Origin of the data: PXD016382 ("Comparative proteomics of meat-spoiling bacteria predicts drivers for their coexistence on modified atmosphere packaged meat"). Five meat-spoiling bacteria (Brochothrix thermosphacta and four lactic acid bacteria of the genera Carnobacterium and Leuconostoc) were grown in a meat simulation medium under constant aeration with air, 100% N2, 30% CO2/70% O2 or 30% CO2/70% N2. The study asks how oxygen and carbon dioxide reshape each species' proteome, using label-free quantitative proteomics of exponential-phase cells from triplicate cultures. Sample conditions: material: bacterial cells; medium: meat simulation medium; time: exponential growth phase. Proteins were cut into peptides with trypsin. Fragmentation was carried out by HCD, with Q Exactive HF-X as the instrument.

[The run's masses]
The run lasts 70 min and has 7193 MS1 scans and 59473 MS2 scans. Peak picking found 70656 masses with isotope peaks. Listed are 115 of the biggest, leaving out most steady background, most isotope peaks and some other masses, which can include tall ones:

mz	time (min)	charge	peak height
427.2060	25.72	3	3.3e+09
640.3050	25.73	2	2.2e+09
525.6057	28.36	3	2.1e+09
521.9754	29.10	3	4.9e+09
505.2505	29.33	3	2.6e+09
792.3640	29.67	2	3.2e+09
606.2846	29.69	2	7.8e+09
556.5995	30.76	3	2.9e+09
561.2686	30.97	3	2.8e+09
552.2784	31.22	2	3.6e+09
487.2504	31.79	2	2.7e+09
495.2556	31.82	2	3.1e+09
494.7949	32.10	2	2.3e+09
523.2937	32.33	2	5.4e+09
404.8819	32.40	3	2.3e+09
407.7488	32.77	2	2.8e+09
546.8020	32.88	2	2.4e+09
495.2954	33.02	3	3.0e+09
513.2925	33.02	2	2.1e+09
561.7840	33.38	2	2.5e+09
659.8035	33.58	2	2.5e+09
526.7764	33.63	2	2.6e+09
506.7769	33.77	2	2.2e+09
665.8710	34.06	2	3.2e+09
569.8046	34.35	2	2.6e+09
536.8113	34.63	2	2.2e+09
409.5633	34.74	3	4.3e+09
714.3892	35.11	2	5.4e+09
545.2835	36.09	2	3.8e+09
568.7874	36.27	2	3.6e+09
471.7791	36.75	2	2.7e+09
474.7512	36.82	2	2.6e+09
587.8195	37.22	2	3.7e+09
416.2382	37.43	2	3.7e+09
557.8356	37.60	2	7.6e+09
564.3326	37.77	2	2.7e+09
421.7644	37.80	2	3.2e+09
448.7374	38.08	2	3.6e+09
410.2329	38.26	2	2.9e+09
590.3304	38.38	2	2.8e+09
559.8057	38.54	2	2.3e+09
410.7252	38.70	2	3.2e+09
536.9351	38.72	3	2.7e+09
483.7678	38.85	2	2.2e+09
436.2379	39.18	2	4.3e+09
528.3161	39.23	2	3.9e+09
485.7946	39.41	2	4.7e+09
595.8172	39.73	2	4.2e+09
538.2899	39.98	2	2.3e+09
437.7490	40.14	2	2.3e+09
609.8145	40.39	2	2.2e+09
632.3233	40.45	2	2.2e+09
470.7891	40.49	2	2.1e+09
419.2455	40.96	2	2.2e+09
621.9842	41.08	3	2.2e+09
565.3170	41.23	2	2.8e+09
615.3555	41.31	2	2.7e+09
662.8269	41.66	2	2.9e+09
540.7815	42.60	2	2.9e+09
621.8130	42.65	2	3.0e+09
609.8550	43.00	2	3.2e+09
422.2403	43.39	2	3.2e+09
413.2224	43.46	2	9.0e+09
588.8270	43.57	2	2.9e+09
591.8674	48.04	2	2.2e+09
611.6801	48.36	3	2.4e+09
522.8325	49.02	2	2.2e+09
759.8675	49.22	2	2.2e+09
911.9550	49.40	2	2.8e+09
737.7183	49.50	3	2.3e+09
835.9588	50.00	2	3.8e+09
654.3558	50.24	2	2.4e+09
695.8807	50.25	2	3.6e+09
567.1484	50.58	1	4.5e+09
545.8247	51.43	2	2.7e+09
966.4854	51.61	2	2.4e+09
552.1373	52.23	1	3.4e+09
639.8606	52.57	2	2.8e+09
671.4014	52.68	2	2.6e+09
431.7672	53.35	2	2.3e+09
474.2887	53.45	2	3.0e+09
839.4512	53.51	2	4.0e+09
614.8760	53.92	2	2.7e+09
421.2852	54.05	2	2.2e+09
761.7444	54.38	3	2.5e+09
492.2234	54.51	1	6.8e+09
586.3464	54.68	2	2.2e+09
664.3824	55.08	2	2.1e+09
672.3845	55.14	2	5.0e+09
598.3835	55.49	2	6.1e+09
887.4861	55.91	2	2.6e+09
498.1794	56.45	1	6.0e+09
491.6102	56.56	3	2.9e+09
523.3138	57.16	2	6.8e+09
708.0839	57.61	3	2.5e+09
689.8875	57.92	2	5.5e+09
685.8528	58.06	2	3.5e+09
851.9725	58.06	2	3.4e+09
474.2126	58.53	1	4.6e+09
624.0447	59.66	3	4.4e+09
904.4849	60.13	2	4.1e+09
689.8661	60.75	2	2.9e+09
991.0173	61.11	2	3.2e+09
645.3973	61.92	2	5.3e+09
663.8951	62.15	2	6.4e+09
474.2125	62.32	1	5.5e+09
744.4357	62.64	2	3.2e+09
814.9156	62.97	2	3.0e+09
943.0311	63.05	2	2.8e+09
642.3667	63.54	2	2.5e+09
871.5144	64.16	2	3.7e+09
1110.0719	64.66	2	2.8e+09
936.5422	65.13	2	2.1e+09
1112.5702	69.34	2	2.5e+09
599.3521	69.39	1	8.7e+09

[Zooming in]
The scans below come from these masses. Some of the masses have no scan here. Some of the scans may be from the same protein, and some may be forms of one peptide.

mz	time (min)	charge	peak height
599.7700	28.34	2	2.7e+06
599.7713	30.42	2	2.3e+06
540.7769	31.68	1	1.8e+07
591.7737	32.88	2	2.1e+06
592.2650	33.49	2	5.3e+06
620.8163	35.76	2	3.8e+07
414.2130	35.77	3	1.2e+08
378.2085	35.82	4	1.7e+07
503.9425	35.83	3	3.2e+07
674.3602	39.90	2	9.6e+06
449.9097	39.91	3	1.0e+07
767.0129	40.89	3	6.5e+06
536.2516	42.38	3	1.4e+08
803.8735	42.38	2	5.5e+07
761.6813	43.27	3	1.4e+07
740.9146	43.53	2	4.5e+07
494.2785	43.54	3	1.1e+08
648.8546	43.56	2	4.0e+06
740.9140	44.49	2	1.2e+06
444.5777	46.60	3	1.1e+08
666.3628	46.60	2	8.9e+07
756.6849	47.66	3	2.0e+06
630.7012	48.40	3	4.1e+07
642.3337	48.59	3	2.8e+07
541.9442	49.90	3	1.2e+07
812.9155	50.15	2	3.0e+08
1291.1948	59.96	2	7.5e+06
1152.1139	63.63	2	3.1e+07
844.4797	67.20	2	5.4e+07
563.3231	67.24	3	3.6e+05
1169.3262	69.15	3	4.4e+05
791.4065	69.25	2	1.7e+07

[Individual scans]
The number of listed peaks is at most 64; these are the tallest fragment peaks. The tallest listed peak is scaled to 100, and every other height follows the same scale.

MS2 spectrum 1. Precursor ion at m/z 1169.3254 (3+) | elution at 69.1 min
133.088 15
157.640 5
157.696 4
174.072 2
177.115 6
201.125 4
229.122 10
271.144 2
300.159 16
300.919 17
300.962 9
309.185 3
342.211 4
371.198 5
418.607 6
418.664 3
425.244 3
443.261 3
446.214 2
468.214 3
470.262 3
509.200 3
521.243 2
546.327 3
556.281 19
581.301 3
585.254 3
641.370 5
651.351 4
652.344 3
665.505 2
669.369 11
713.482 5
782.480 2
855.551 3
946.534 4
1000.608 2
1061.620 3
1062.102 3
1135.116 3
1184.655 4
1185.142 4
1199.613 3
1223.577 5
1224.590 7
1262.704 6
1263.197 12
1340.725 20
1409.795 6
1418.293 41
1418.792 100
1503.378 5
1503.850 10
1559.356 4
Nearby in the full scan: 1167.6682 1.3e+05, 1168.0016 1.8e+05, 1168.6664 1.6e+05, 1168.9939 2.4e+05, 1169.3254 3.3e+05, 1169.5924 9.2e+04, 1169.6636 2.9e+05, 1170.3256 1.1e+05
Suggested sequence: DLAAQGIPTLGVVGVVGSTEEGQIDRIDQIIALR isolated at M+2 (prob. 60%)
Assigned peaks: 201.125 a2 | 229.122 b2 | 271.144 AAQ internal | 300.159 b3 | 342.211 y3-NH3 | 371.198 b4 | 556.281 b6 | 641.370 a7 | 651.351 b7-H2O | 652.344 b7-NH3 | 669.369 b7 | 713.482 y6 | 1135.116 y21^2 | 1184.655 y22^2 | 1262.704 y24^2 | 1263.197 y24^2 isotope | 1409.795 y27-NH3^2 | 1418.293 y27^2 | 1418.792 y27^2 isotope | 1503.378 y29^2

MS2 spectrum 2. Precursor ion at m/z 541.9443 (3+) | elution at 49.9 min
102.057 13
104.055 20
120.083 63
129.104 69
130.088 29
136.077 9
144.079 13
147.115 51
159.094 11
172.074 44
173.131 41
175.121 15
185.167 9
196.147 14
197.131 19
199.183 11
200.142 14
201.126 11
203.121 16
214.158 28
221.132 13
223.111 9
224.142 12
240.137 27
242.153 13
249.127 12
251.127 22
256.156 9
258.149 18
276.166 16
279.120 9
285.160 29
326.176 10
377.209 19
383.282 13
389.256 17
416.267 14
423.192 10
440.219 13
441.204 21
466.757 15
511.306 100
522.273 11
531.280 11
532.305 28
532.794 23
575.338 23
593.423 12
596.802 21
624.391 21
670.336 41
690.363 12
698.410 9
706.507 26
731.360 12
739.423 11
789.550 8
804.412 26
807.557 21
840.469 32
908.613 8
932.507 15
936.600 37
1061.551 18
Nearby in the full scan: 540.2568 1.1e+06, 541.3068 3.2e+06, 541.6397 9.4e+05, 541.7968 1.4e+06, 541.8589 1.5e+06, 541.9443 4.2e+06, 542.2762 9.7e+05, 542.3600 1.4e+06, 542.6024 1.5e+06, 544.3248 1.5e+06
Suggested sequence: NGIFMEKNDWLTR (prob. 99%)
Assigned peaks: 102.057 E immonium | 104.055 M immonium | 120.083 F immonium | 144.079 a2 | 159.094 W immonium | 172.074 b2 | 175.121 y1 | 285.160 b3 | 389.256 y3 | 466.757 y7^2 | 522.273 y8-H2O^2 | 531.280 y8^2 | 575.338 y4 | 596.802 y9^2 | 670.336 y10^2 | 690.363 y5 | 804.412 y6 | 932.507 y7 | 1061.551 y8

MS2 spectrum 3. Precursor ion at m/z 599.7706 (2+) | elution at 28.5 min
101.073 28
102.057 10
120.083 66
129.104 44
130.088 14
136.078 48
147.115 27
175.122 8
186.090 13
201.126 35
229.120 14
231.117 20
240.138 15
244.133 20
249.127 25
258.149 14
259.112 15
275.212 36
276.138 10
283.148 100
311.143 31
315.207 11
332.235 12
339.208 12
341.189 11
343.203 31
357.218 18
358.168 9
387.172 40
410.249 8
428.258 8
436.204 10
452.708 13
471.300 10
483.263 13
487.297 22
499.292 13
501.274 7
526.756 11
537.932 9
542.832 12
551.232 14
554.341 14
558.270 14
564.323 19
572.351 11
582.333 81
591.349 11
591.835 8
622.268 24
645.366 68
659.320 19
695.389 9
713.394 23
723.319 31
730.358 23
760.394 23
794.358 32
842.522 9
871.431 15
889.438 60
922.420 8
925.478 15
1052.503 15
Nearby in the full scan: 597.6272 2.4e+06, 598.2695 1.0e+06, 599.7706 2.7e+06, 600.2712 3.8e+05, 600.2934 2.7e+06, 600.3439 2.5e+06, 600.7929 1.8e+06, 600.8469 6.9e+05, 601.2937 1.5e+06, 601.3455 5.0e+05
Suggested sequence: EFQATADNM(+15.99)R (prob. 99%)
Assigned peaks: 101.073 Q immonium | 102.057 a1 | 120.083 F immonium | 175.122 y1 | 244.133 ATA internal | 249.127 a2 | 259.112 b2-H2O | 387.172 b3-H2O | 436.204 y3 | 452.708 y8-H2O^2 | 551.232 y4 | 558.270 y5-CH4SO | 622.268 y5 | 659.320 y6-CH4SO | 723.319 y6 | 730.358 y7-CH4SO | 794.358 y7 | 922.420 y8

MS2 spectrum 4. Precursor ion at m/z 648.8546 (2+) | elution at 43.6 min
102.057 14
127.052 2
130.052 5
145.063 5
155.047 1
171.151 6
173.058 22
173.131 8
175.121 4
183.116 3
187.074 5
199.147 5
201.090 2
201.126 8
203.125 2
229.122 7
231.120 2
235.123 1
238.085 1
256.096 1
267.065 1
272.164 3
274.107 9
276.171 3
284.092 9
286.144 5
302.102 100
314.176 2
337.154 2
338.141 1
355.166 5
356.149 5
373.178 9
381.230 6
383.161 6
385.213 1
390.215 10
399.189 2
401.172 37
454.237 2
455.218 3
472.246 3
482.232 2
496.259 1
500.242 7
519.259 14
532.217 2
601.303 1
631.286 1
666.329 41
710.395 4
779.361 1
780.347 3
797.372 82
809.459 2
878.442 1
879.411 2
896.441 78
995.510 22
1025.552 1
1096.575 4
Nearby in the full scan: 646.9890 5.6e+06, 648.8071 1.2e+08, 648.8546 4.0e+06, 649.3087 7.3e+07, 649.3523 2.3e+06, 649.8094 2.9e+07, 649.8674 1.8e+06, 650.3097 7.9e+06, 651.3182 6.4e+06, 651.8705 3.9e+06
Suggested sequence: SLAESVTIDPHK (prob. 45%)
Assigned peaks: 102.057 E immonium | 173.131 a2 | 183.116 b2-H2O | 201.126 b2 | 272.164 b3 | 381.230 y3 | 496.259 y4 | 710.395 y6 | 809.459 y7 | 995.510 b10-H2O | 1025.552 y9 | 1096.575 y10

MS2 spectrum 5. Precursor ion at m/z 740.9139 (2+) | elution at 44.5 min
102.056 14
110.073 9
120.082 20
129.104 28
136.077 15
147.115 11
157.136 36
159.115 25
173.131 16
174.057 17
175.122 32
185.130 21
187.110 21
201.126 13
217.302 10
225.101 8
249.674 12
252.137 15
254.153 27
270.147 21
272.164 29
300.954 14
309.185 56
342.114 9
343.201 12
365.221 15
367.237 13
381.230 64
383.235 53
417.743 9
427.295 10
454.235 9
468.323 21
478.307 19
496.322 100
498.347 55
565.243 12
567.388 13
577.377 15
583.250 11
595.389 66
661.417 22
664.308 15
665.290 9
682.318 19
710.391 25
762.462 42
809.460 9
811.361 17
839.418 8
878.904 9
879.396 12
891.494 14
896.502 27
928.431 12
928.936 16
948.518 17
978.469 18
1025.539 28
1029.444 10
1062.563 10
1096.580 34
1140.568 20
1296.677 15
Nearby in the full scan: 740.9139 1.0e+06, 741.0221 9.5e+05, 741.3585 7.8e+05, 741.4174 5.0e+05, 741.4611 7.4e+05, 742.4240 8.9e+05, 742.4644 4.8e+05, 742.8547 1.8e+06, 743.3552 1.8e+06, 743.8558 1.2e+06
Suggested sequence: AISLAESVTIDPHK (prob. 99%)
Assigned peaks: 102.056 E immonium | 110.073 H immonium | 129.104 y1-H2O | 147.115 y1 | 157.136 a2 | 185.130 b2 | 254.153 b3-H2O | 272.164 b3 | 367.237 b4-H2O | 381.230 y3 | 710.391 y6 | 809.460 y7 | 896.502 y8 | 1025.539 y9 | 1096.580 y10

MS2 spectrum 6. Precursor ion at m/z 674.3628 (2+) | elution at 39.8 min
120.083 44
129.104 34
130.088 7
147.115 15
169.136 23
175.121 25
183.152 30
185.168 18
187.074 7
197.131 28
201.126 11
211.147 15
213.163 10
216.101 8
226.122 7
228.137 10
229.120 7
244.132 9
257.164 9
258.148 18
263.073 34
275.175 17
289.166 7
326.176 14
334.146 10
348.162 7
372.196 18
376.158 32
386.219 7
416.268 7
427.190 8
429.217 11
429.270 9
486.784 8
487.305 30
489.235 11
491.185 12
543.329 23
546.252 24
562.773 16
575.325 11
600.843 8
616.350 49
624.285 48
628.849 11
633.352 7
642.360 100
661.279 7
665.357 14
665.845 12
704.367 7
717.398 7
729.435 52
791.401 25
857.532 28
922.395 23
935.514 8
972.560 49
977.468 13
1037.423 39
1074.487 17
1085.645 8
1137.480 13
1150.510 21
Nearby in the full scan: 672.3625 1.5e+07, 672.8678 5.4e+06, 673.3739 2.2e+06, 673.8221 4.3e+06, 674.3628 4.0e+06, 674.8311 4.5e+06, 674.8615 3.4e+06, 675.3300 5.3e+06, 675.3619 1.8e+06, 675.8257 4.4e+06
Suggested sequence: M(+15.99)DIDKLEAQIR (prob. 99%)
Assigned peaks: 175.121 y1 | 263.073 b2 | 348.162 a3 | 376.158 b3 | 416.268 y3 | 427.190 b4-CH4SO | 429.270 y7^2 | 486.784 y8^2 | 487.305 y4 | 491.185 b4 | 543.329 y9^2 | 600.843 y10^2 | 616.350 y5 | 642.360 parent-CH4SO^2 | 665.357 parent-H2O^2 | 665.845 parent-NH3^2 | 729.435 y6 | 857.532 y7 | 972.560 y8 | 1085.645 y9
Apparently also in the isolation window: VPLDGGFDC(+57.02)PNR, 2+, precursor 673.82. Ions: 197.131 b2 | 289.166 y2 | 386.219 y3 | 546.252 y4 | 661.279 y5 | 922.395 y8 | 1037.423 y9 | 1150.510 y10

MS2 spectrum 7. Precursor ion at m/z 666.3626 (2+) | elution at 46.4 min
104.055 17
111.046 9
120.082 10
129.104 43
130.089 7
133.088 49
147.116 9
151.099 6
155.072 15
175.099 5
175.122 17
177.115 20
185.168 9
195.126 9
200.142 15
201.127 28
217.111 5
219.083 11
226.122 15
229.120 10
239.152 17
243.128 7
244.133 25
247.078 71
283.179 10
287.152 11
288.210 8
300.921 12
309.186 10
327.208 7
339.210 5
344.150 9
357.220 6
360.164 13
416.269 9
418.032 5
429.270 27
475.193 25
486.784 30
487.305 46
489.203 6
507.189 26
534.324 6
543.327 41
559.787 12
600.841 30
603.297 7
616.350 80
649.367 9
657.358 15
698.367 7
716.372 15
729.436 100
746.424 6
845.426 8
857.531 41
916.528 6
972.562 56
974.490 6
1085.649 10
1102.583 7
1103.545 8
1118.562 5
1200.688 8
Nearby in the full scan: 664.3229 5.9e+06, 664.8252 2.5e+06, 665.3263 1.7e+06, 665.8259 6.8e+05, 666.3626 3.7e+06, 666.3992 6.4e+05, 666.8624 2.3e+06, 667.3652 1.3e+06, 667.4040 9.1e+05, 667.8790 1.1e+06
Against scan 6, the neutral mass is about 16.00 Da lighter. The peaks in common include that scan's y6, y7, y7^2, y8, y8^2, y9, y9^2 and y10^2. Moved by the same mass: that scan's b2 to 247.078, b3 to 360.164, b4 to 475.193.
Suggested sequence: MDIDKLEAQIR (prob. 99%)
Assigned peaks: 104.055 M immonium | 175.122 y1 | 201.127 DI-CO internal | 219.083 a2 | 229.120 DI internal | 244.133 DK internal | 247.078 b2 | 288.210 y2 | 344.150 DID internal | 357.220 IDK internal | 360.164 b3 | 416.269 y3 | 429.270 y7^2 | 475.193 b4 | 486.784 y8^2 | 487.305 y4 | 534.324 y9-H2O^2 | 543.327 y9^2 | 600.841 y10^2 | 616.350 y5 | 657.358 parent-H2O^2 | 698.367 b6-H2O | 716.372 b6 | 729.436 y6 | 845.426 b7 | 857.531 y7 | 972.562 y8 | 1085.649 y9

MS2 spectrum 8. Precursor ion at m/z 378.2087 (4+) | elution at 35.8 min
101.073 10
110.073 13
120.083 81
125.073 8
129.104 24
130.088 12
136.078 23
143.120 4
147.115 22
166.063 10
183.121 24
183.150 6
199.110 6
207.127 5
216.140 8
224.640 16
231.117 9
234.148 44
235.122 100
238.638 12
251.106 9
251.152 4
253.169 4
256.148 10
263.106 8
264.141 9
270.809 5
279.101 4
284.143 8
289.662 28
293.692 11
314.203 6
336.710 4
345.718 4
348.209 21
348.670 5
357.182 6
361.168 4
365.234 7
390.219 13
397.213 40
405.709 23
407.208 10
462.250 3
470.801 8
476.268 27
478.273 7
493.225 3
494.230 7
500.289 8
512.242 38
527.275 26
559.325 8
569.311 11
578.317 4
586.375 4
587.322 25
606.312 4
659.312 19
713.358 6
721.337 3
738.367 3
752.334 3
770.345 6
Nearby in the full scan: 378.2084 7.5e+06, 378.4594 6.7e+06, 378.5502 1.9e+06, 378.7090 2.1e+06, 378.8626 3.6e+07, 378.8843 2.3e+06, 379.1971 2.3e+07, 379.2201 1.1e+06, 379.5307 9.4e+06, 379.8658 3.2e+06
Suggested sequence: LRTESLPWHSAGR (prob. 90%)
Assigned peaks: 110.073 H immonium | 253.169 b2-NH3 | 264.141 y5^2 | 270.809 y7^3 | 348.670 y6-NH3^2 | 357.182 y6^2 | 390.219 y4 | 405.709 y7^2 | 462.250 y8^2 | 500.289 b4 | 527.275 y5 | 559.325 a5 | 569.311 b5-H2O | 587.322 b5 | 713.358 y6
Apparently also in the isolation window: PHIQFDYSK, 3+, precursor 378.86. Ions: 147.115 y1 | 234.148 y2 | 235.122 b2 | 348.209 b3 | 397.213 y3 | 476.268 b4 | 512.242 y4 | 659.312 y5 | 738.367 b6

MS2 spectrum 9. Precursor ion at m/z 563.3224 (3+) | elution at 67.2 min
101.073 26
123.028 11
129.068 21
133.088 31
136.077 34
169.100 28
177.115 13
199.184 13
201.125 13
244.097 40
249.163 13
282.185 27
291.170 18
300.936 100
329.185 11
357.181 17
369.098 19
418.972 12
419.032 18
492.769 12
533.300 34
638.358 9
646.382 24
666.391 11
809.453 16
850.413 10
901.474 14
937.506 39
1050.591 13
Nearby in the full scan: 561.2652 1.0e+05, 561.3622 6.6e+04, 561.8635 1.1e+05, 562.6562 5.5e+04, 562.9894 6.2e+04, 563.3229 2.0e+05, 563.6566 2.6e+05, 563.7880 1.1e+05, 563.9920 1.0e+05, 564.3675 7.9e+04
Suggested sequence: GADIPALLGAYILEGSK (prob. 99%)
Assigned peaks: 101.073 a2 | 129.068 b2 | 136.077 Y immonium | 169.100 PA internal | 244.097 b3 | 282.185 IPA internal | 291.170 y3 | 329.185 a4 | 357.181 b4 | 533.300 y5 | 638.358 b7 | 646.382 y6 | 666.391 y13^2 | 809.453 y7 | 937.506 y9 | 1050.591 y10

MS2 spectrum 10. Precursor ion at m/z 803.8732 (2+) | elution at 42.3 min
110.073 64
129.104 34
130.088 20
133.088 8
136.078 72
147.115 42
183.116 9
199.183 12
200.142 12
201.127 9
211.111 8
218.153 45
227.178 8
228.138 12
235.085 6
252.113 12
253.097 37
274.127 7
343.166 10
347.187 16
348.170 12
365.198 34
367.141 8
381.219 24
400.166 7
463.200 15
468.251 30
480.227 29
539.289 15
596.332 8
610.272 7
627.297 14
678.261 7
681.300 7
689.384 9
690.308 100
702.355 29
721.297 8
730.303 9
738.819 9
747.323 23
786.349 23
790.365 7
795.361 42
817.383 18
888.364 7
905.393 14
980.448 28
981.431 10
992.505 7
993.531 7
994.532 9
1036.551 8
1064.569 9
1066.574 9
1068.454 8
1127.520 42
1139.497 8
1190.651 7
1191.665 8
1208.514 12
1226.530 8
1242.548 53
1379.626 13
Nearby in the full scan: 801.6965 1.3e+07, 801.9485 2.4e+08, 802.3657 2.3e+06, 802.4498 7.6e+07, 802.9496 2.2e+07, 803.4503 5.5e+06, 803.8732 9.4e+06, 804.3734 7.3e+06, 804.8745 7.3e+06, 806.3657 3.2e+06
Suggested sequence: LNHDFYDYASYAK (prob. 99%)
Assigned peaks: 110.073 H immonium | 129.104 y1-H2O | 130.088 y1-NH3 | 136.078 Y immonium | 147.115 y1 | 200.142 a2 | 201.127 y2-NH3 | 211.111 b2-NH3 | 218.153 y2 | 228.138 b2 | 252.113 NH internal | 253.097 HD internal | 343.166 y6-NH3^2 | 347.187 b3-H2O | 348.170 b3-NH3 | 365.198 b3 | 367.141 NHD internal | 381.219 y3 | 400.166 HDF internal | 463.200 b4-NH3 | 468.251 y4 | 480.227 b4 | 539.289 y5 | 610.272 b5-NH3 | 627.297 b5 | 681.300 y11-H2O^2 | 690.308 y11^2 | 702.355 y6 | 738.819 y12-NH3^2 | 790.365 b6 | 795.361 parent-NH3^2 | 817.383 y7 | 888.364 b7-NH3 | 905.393 b7 | 980.448 y8 | 1068.454 b8 | 1127.520 y9 | 1139.497 b9 | 1208.514 b10-H2O | 1226.530 b10 | 1242.548 y10

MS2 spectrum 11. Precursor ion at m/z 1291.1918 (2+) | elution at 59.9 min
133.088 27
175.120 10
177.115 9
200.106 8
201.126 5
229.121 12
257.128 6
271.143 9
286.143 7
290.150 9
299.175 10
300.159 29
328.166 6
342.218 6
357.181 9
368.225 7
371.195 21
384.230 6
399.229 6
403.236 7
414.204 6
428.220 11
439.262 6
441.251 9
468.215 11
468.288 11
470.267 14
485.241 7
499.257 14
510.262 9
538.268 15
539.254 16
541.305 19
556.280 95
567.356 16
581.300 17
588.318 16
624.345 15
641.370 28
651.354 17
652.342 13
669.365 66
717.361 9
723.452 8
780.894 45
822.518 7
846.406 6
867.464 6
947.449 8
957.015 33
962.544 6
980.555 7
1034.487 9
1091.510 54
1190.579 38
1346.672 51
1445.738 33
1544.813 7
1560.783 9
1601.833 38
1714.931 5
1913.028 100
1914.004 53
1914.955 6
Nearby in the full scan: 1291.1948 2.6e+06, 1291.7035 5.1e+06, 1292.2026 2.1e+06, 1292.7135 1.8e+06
Suggested sequence: DLAAQGIPTLGVVGVVGSTEEGQIDR (prob. 99%)
Assigned peaks: 175.120 y1 | 200.106 AQ internal | 201.126 a2 | 229.121 b2 | 257.128 AQG internal | 271.143 AAQ internal | 290.150 y2 | 299.175 QGI internal | 300.159 b3 | 328.166 AAQG internal | 357.181 QID internal | 371.195 b4 | 384.230 LAAQ internal | 403.236 y3 | 414.204 GQID internal | 428.220 EGQI internal | 468.288 PTLGV internal | 499.257 b5 | 538.268 b6-H2O | 539.254 b6-NH3 | 556.280 b6 | 567.356 PTLGVV internal | 588.318 y5 | 641.370 a7 | 651.354 b7-H2O | 652.342 b7-NH3 | 669.365 b7 | 717.361 y6 | 846.406 y7 | 867.464 b9 | 947.449 y8 | 957.015 y19^2 | 962.544 b10-H2O | 980.555 b10 | 1034.487 y9 | 1091.510 y10 | 1190.579 y11 | 1346.672 y13 | 1445.738 y14 | 1544.813 y15 | 1601.833 y16 | 1714.931 y17 | 1913.028 y19

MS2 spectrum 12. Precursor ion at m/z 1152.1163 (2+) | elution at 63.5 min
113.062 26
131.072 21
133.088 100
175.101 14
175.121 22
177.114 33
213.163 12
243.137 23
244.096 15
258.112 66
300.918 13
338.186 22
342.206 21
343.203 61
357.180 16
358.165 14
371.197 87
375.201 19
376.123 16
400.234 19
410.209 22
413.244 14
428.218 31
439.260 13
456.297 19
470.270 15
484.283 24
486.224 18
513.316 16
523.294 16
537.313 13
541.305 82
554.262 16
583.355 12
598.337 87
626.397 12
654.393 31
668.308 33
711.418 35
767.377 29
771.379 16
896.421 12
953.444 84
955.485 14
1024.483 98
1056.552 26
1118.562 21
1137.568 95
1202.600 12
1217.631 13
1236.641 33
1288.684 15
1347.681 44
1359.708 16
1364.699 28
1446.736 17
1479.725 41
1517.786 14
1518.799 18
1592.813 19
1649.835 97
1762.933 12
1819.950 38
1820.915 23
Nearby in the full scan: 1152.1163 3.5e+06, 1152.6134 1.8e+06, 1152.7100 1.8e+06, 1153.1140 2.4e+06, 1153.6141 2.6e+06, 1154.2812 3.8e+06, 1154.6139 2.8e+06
Suggested sequence: AADIIGIGLDQVIAGEVNSEYR (prob. 99%)
Assigned peaks: 175.121 y1 | 213.163 VI internal | 244.096 DQ internal | 258.112 b3 | 338.186 y2 | 342.206 DII internal | 343.203 a4 | 357.180 LDQ internal | 371.197 b4 | 413.244 ADII internal | 484.283 b5 | 523.294 b6-H2O | 541.305 b6 | 554.262 y4 | 626.397 a7 | 654.393 b7 | 668.308 y5 | 711.418 b8 | 767.377 y6 | 896.421 y7 | 953.444 y8 | 1024.483 y9 | 1137.568 y10 | 1236.641 y11 | 1347.681 y12-NH3 | 1364.699 y12 | 1479.725 y13 | 1592.813 y14 | 1649.835 y15 | 1762.933 y16 | 1819.950 y17

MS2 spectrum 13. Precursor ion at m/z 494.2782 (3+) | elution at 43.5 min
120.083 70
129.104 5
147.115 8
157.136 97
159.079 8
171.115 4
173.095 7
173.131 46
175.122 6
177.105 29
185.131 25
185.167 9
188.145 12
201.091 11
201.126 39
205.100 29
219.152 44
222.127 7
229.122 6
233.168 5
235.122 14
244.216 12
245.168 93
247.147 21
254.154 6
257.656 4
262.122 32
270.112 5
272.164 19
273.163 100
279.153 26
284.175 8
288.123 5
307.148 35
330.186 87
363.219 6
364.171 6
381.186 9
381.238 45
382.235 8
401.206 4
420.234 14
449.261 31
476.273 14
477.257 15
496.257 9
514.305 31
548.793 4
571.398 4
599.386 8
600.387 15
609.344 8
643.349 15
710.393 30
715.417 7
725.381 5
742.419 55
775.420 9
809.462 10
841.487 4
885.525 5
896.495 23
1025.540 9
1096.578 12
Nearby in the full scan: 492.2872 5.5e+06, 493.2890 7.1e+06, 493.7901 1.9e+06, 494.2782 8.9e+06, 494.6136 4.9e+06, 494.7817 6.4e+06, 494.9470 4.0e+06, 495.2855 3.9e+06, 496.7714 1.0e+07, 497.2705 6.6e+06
Same neutral mass as scan 5, at another charge. The peaks in common include that scan's b2, b3, y1, y6, y7, y8, y9 and y10.
Suggested sequence: AISLAESVTIDPHK (prob. 99%)
Assigned peaks: 129.104 y1-H2O | 147.115 y1 | 157.136 a2 | 185.131 b2 | 254.154 b3-H2O | 272.164 b3 | 284.175 y2 | 363.219 y3-H2O | 496.257 y4 | 548.793 y10^2 | 609.344 y5 | 710.393 y6 | 809.462 y7 | 896.495 y8 | 1025.540 y9 | 1096.578 y10
Apparently also in the isolation window: FVVEPLER, 2+, precursor 494.78. Ions: 175.122 y1 | 247.147 b2 | 514.305 y4 | 643.349 y5 | 742.419 y6 | 841.487 y7

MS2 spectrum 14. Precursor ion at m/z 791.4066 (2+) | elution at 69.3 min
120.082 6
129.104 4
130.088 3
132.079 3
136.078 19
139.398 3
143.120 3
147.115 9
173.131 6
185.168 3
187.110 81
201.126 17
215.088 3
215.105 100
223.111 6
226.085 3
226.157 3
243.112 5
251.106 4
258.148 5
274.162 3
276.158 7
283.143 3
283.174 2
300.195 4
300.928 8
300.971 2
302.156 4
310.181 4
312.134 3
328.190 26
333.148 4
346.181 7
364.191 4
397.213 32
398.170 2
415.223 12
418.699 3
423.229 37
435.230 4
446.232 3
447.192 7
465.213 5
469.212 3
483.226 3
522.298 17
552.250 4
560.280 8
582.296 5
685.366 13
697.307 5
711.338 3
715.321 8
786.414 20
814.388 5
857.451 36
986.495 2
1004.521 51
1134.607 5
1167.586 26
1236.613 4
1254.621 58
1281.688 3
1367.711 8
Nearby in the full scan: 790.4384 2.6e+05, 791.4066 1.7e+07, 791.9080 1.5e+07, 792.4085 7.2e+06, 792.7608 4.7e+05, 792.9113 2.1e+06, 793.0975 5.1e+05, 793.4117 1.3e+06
Suggested sequence: DVISYFATYVFEK (prob. 99%)
Assigned peaks: 120.082 F immonium | 129.104 y1-H2O | 130.088 y1-NH3 | 136.078 Y immonium | 147.115 y1 | 173.131 IS-CO internal | 187.110 a2 | 201.126 IS internal | 215.105 b2 | 223.111 SY-CO internal | 251.106 SY internal | 258.148 y2-H2O | 276.158 y2 | 300.195 a3 | 310.181 b3-H2O | 328.190 b3 | 346.181 ISY-H2O internal | 364.191 ISY internal | 397.213 b4-H2O | 415.223 b4 | 423.229 y3 | 435.230 ATYV internal | 469.212 SYFA internal | 522.298 y4 | 560.280 b5-H2O | 685.366 y5 | 786.414 y6 | 857.451 y7 | 1004.521 y8 | 1167.586 y9 | 1236.613 y10-H2O | 1254.621 y10 | 1367.711 y11

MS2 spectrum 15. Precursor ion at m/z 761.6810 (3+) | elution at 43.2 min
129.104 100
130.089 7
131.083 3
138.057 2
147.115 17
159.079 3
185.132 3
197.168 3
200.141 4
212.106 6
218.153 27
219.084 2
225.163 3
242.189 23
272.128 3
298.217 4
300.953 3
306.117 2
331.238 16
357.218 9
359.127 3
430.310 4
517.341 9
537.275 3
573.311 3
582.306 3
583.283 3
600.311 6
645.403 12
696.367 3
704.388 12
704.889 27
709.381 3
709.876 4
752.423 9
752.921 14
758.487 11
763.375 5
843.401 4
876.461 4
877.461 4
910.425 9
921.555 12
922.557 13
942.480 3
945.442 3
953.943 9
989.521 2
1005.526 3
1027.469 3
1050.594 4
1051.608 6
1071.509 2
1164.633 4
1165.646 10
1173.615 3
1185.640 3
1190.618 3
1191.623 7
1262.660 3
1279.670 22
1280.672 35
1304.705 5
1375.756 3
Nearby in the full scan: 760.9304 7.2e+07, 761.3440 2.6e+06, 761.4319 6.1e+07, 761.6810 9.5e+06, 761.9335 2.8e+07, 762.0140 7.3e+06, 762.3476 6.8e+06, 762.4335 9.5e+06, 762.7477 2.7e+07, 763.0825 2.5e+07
Suggested sequence: ASAM(+15.99)SPYMNDKEVFDEYAAK (prob. 90%)
Assigned peaks: 129.104 y1-H2O | 130.089 y1-NH3 | 131.083 a2 | 147.115 y1 | 159.079 b2 | 200.141 y2-H2O | 212.106 b3-H2O | 218.153 y2 | 600.311 y10^2 | 843.401 y7 | 910.425 y15^2 | 953.943 y16^2 | 1027.469 y17^2 | 1071.509 y9
Apparently also in the isolation window: LKDNEYIQSVLAK, 2+, precursor 760.93. Ions: 242.189 b2 | 331.238 y3 | 357.218 b3 | 430.310 y4 | 517.341 y5 | 645.403 y6 | 758.487 y7 | 763.375 b6 | 876.461 b7 | 921.555 y8 | 1050.594 y9 | 1190.618 b10 | 1279.670 y11

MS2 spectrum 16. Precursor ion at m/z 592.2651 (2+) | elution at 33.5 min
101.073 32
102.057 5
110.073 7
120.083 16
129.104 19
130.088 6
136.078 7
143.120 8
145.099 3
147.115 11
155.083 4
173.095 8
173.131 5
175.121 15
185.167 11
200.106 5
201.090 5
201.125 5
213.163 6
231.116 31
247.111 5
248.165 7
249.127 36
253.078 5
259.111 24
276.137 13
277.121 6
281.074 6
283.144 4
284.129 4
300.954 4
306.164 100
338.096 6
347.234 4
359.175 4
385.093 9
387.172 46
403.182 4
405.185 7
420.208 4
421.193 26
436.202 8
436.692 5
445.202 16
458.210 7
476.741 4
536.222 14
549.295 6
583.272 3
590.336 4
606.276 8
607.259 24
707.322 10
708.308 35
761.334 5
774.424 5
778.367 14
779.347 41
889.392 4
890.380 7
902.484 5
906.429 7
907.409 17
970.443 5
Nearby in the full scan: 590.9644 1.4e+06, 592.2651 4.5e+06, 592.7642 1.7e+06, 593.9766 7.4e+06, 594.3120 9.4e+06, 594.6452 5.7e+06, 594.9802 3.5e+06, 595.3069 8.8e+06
Compared with scan 3, this peptide measures about 15.01 Da lighter. The peaks in common include that scan's y1. Shifted by that mass: scan 3's y3 to 421.193, y4 to 536.222, y5 to 607.259, y6 to 708.308, y7 to 779.347.
Suggested sequence: EFQATADN(+0.98)MR (prob. 99%)
Assigned peaks: 101.073 Q immonium | 102.057 a1 | 120.083 F immonium | 145.099 AT-CO internal | 155.083 AT-H2O internal | 173.095 AT internal | 175.121 y1 | 200.106 QA internal | 249.127 a2 | 259.111 b2-H2O | 276.137 FQ internal | 277.121 b2 | 306.164 y2 | 387.172 b3-H2O | 403.182 y3-H2O | 405.185 b3 | 421.193 y3 | 445.202 y8-H2O^2 | 458.210 b4-H2O | 536.222 y4 | 607.259 y5 | 708.308 y6 | 761.334 y7-H2O | 779.347 y7 | 889.392 y8-H2O | 890.380 y8-NH3 | 907.409 y8

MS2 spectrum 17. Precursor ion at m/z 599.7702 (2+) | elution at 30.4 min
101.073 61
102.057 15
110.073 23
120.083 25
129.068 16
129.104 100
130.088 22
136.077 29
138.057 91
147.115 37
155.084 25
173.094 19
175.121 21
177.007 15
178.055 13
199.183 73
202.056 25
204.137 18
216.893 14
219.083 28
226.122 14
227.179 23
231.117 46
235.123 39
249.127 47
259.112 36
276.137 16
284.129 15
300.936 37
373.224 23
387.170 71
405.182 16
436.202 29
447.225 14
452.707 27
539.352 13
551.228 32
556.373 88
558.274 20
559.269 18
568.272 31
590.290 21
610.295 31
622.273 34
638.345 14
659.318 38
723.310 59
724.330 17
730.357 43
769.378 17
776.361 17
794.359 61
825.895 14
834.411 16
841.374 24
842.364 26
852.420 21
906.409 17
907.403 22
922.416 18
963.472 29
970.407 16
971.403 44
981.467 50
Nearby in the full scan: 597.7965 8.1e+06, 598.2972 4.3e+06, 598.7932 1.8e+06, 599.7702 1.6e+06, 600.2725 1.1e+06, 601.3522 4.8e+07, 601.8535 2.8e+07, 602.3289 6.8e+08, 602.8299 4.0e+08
The same precursor as scan 3, but 2 min later. Shared peaks include scan 3's y1, y3, y4, y5, y6, y7 and y8.
Suggested sequence: EFQATADNM(+15.99)R (prob. 99%)
Assigned peaks: 101.073 Q immonium | 102.057 a1 | 120.083 F immonium | 175.121 y1 | 249.127 a2 | 259.112 b2-H2O | 387.170 b3-H2O | 405.182 b3 | 436.202 y3 | 452.707 y8-H2O^2 | 551.228 y4 | 558.274 y5-CH4SO | 559.269 b5-H2O | 622.273 y5 | 659.318 y6-CH4SO | 723.310 y6 | 730.357 y7-CH4SO | 776.361 y7-H2O | 794.359 y7 | 922.416 y8

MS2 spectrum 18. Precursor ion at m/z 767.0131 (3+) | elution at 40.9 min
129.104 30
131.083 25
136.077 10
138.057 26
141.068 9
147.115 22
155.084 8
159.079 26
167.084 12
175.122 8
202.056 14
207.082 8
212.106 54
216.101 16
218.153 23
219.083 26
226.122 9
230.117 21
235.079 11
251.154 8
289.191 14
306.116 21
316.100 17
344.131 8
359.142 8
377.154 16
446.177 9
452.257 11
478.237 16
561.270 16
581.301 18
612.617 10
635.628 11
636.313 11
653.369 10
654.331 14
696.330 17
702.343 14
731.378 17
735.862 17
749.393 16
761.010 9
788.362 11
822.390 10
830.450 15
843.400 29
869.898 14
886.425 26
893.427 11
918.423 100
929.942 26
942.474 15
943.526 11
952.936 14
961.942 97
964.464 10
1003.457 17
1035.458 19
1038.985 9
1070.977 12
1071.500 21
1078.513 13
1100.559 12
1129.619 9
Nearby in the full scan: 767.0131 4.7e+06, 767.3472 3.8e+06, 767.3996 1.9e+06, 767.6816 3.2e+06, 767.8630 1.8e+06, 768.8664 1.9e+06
Against scan 15, the neutral mass is about 16.00 Da heavier. Shared peaks include scan 15's b2, y1, y2 and y7. Shifted by that mass, divided by the ion's charge: scan 15's y15^2 to 918.423, y16^2 to 961.942, y17^2 to 1035.458.
Suggested sequence: ASAM(+15.99)SPYM(+15.99)NDKEVFDEYAAK (prob. 99%)
Assigned peaks: 129.104 y1-H2O | 131.083 a2 | 136.077 Y immonium | 141.068 b2-H2O | 147.115 y1 | 159.079 b2 | 207.082 M(+15.99)S-CO internal | 212.106 b3-H2O | 218.153 y2 | 219.083 AM(+15.99) internal | 230.117 b3 | 235.079 M(+15.99)S internal | 289.191 y3 | 306.116 SAM(+15.99) internal | 359.142 b4-H2O | 377.154 b4 | 446.177 b5-H2O | 452.257 y4 | 581.301 y5 | 696.330 y6 | 761.010 parent-H2O^3 | 788.362 y13^2 | 843.400 y7 | 869.898 y14^2 | 886.425 y15-CH4SO^2 | 918.423 y15^2 | 929.942 y16-CH4SO^2 | 942.474 y8 | 952.936 y16-H2O^2 | 961.942 y16^2 | 1003.457 y17-CH4SO^2 | 1035.458 y17^2 | 1038.985 y18-CH4SO^2 | 1070.977 y18^2
Apparently also in the isolation window: MPDLNAANVESAM(+15.99)R, 2+, precursor 767.87. Ions: 175.122 y1 | 344.131 b3 | 822.390 y7 | 893.427 y8 | 964.464 y9 | 1078.513 y10

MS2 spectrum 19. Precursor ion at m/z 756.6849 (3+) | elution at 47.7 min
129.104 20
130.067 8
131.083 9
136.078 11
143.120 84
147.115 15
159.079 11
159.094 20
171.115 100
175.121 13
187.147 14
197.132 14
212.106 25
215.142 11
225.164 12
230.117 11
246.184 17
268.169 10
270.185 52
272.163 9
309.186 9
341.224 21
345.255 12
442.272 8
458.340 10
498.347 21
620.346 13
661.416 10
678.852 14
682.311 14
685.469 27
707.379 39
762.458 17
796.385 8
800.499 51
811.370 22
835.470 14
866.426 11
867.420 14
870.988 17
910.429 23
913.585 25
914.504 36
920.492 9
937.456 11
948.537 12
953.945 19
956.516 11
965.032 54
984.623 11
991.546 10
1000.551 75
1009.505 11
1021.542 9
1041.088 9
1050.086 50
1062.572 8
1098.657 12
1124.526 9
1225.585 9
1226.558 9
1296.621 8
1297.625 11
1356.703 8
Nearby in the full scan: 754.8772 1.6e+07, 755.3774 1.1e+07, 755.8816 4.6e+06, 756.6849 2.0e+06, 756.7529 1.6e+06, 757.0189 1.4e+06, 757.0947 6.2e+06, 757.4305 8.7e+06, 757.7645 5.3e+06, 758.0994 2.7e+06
Suggested sequence: ASAMSPYMNDKEVFDEYAAK isolated at M+1 (prob. 80%)
Assigned peaks: 129.104 y1-H2O | 131.083 a2 | 136.078 Y immonium | 147.115 y1 | 159.079 b2 | 212.106 b3-H2O | 230.117 b3 | 272.163 y3-NH3 | 910.429 y15^2 | 953.945 y16^2 | 1296.621 y11-H2O | 1297.625 y11-NH3

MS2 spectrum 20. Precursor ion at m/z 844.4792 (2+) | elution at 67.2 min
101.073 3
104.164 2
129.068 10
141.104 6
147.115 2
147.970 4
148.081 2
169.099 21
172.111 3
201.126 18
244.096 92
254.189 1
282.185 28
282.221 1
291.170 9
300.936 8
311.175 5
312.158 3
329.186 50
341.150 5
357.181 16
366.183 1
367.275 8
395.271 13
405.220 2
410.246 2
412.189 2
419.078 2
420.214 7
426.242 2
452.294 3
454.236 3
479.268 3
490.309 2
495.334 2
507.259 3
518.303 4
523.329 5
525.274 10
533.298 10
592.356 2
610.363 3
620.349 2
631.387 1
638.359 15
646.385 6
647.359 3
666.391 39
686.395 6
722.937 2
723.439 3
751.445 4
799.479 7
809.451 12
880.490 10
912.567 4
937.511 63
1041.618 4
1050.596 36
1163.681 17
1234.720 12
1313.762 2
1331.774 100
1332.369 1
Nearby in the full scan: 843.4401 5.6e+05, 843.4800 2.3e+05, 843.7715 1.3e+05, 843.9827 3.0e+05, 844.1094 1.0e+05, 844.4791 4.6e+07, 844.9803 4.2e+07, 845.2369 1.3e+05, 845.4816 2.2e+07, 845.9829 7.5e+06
The same neutral mass as scan 9, at another charge and at about the same time. Recurring here: scan 9's b7, y3, y5, y6, y7, y9, y10 and y13^2.
Suggested sequence: GADIPALLGAYILEGSK (prob. 99%)
Assigned peaks: 101.073 a2 | 129.068 b2 | 141.104 PA-CO internal | 147.115 y1 | 169.099 PA internal | 244.096 b3 | 282.185 IPA internal | 291.170 y3 | 329.186 a4 | 357.181 b4 | 395.271 IPAL internal | 405.220 LGAY internal | 420.214 y4 | 426.242 a5 | 452.294 PALLG internal | 454.236 b5 | 507.259 b6-H2O | 523.329 PALLGA internal | 525.274 b6 | 533.298 y5 | 610.363 a7 | 620.349 b7-H2O | 638.359 b7 | 646.385 y6 | 666.391 y13^2 | 722.937 y14^2 | 723.439 y14^2 isotope | 751.445 b8 | 809.451 y7 | 880.490 y8 | 937.511 y9 | 1050.596 y10 | 1163.681 y11 | 1234.720 y12 | 1313.762 y13-H2O | 1331.774 y13

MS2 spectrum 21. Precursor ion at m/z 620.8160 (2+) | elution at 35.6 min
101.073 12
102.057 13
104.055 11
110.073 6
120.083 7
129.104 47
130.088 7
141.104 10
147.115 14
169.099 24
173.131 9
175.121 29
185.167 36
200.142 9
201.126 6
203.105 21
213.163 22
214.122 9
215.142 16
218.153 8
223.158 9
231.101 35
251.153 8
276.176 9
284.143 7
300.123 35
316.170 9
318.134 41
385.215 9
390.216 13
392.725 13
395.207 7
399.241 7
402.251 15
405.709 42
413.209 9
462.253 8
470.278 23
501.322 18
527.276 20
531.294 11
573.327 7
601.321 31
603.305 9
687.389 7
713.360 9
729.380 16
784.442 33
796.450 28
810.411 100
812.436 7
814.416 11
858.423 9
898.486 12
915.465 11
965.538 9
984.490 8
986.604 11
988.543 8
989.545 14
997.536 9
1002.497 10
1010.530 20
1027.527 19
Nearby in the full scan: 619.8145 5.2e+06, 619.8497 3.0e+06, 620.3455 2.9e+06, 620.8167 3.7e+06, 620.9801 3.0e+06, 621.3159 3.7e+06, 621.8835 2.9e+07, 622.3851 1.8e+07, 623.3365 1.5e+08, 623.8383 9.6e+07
Relative to scan 8, this peptide measures about 269.19 Da lighter. Shared peaks include that scan's y4, y5, y6, y7^2 and y8^2. Shifted by that mass: that scan's b4 to 231.101 (b2 here), b5 to 318.134 (b3 here).
Suggested sequence: TESLPWHSAGR (prob. 99%)
Assigned peaks: 102.057 E immonium | 110.073 H immonium | 175.121 y1 | 203.105 a2 | 231.101 b2 | 300.123 b3-H2O | 318.134 b3 | 390.216 y4 | 405.709 y7^2 | 413.209 b4-H2O | 462.253 y8^2 | 527.276 y5 | 713.360 y6 | 810.411 y7 | 1010.530 y9

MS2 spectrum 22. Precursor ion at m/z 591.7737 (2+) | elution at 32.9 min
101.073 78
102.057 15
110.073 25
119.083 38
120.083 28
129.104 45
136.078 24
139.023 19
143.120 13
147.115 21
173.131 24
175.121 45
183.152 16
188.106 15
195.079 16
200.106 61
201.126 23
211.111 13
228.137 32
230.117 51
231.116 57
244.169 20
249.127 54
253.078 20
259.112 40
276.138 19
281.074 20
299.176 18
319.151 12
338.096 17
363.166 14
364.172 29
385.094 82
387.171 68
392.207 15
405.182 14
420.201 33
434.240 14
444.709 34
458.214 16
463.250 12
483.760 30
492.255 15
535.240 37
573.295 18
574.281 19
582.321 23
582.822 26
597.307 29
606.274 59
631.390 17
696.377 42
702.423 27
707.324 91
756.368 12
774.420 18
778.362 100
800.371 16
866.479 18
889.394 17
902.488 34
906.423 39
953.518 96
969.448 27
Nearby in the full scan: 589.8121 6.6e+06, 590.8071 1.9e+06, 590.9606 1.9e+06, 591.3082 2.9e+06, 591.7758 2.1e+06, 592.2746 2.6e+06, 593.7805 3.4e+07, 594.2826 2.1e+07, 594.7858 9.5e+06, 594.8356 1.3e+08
Compared with scan 16, this peptide measures about 0.98 Da lighter. Shared peaks include scan 16's b3 and y1. Shifted by that mass: scan 16's y4 to 535.240, y5 to 606.274, y6 to 707.324, y7 to 778.362, y8 to 906.423.
Suggested sequence: EFQATADNMR (prob. 99%)
Assigned peaks: 101.073 Q immonium | 102.057 a1 | 120.083 F immonium | 175.121 y1 | 249.127 a2 | 259.112 b2-H2O | 387.171 b3-H2O | 405.182 b3 | 444.709 y8-H2O^2 | 458.214 b4-H2O | 535.240 y4 | 606.274 y5 | 707.324 y6 | 778.362 y7 | 889.394 y8-NH3 | 906.423 y8

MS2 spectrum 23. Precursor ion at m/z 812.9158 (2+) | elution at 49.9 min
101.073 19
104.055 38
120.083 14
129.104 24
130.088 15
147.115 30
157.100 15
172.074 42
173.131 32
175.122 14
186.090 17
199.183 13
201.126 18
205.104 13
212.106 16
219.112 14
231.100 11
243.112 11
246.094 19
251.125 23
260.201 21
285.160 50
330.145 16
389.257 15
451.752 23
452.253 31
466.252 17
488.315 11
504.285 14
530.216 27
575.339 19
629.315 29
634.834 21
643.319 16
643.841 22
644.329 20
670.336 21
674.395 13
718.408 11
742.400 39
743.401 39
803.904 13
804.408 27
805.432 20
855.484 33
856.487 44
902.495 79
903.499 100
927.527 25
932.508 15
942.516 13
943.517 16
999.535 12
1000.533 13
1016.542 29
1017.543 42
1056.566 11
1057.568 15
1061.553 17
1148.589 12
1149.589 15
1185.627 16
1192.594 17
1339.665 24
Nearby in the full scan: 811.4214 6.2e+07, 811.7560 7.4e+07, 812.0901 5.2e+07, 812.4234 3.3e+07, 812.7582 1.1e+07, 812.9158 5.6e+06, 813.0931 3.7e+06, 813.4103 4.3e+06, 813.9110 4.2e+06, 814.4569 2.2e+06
Suggested sequence: NGIFMEKNDWLTR isolated at M+1 (prob. 99%)
Assigned peaks: 104.055 M immonium | 120.083 F immonium | 172.074 b2 | 175.122 y1 | 285.160 b3 | 389.257 y3 | 575.339 y4 | 670.336 y10^2 | 803.904 parent-NH3^2 | 804.408 y6 | 932.508 y7 | 1061.553 y8 | 1192.594 y9 | 1339.665 y10

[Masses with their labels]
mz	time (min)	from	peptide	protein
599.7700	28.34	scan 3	EFQATADNM(+15.99)R	tdc
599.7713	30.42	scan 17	EFQATADNM(+15.99)R	tdc
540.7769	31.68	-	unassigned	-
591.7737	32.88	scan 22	EFQATADNMR	tdc
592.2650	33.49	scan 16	EFQATADN(+0.98)MR	tdc
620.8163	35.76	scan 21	TESLPWHSAGR	tdc
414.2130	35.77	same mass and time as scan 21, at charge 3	TESLPWHSAGR	tdc
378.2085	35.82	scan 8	LRTESLPWHSAGR	tdc
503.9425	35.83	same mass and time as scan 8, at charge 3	LRTESLPWHSAGR	tdc
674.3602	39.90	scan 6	M(+15.99)DIDKLEAQIR	tdc
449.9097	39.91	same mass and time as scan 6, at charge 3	M(+15.99)DIDKLEAQIR	tdc
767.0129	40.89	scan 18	ASAM(+15.99)SPYM(+15.99)NDKEVFDEYAAK	tdc
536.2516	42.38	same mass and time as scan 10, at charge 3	LNHDFYDYASYAK	tdc
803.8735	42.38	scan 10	LNHDFYDYASYAK	tdc
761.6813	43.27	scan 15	ASAM(+15.99)SPYMNDKEVFDEYAAK	tdc
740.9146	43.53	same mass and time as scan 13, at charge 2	AISLAESVTIDPHK	tdc
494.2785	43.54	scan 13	AISLAESVTIDPHK	tdc
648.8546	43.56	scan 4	SLAESVTIDPHK (only a guess)	tdc, if the peptide is right
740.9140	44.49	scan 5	AISLAESVTIDPHK	tdc
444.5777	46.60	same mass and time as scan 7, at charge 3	MDIDKLEAQIR	tdc
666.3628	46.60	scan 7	MDIDKLEAQIR	tdc
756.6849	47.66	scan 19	ASAMSPYMNDKEVFDEYAAK isolated at M+1 (uncertain)	tdc, if the peptide is right
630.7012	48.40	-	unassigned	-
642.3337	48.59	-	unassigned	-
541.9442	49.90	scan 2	NGIFMEKNDWLTR	tdc
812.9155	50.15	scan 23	NGIFMEKNDWLTR isolated at M+1	tdc
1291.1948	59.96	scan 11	DLAAQGIPTLGVVGVVGSTEEGQIDR	tdc
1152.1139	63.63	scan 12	AADIIGIGLDQVIAGEVNSEYR	tdc
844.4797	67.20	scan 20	GADIPALLGAYILEGSK	tdc
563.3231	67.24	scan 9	GADIPALLGAYILEGSK	tdc
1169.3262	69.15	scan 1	DLAAQGIPTLGVVGVVGSTEEGQIDRIDQIIALR isolated at M+2 (uncertain)	tdc, if the peptide is right
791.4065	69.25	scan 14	DVISYFATYVFEK	tdc

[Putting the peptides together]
- Scans 2, 3, 5, 6, 7, 8, 9, 10, 11, 12, 13, 14, 15, 16, 17, 18, 20, 21, 22 and 23: 12 peptides of Tyrosine decarboxylase (tdc, A0AAW8R8H0). These scans cover residues 62-71, 81-93, 246-304, 358-370, 378-391, 411-440, 523-535 and 584-603 of its 620 residues. Scans 1, 4 and 19 may belong here too.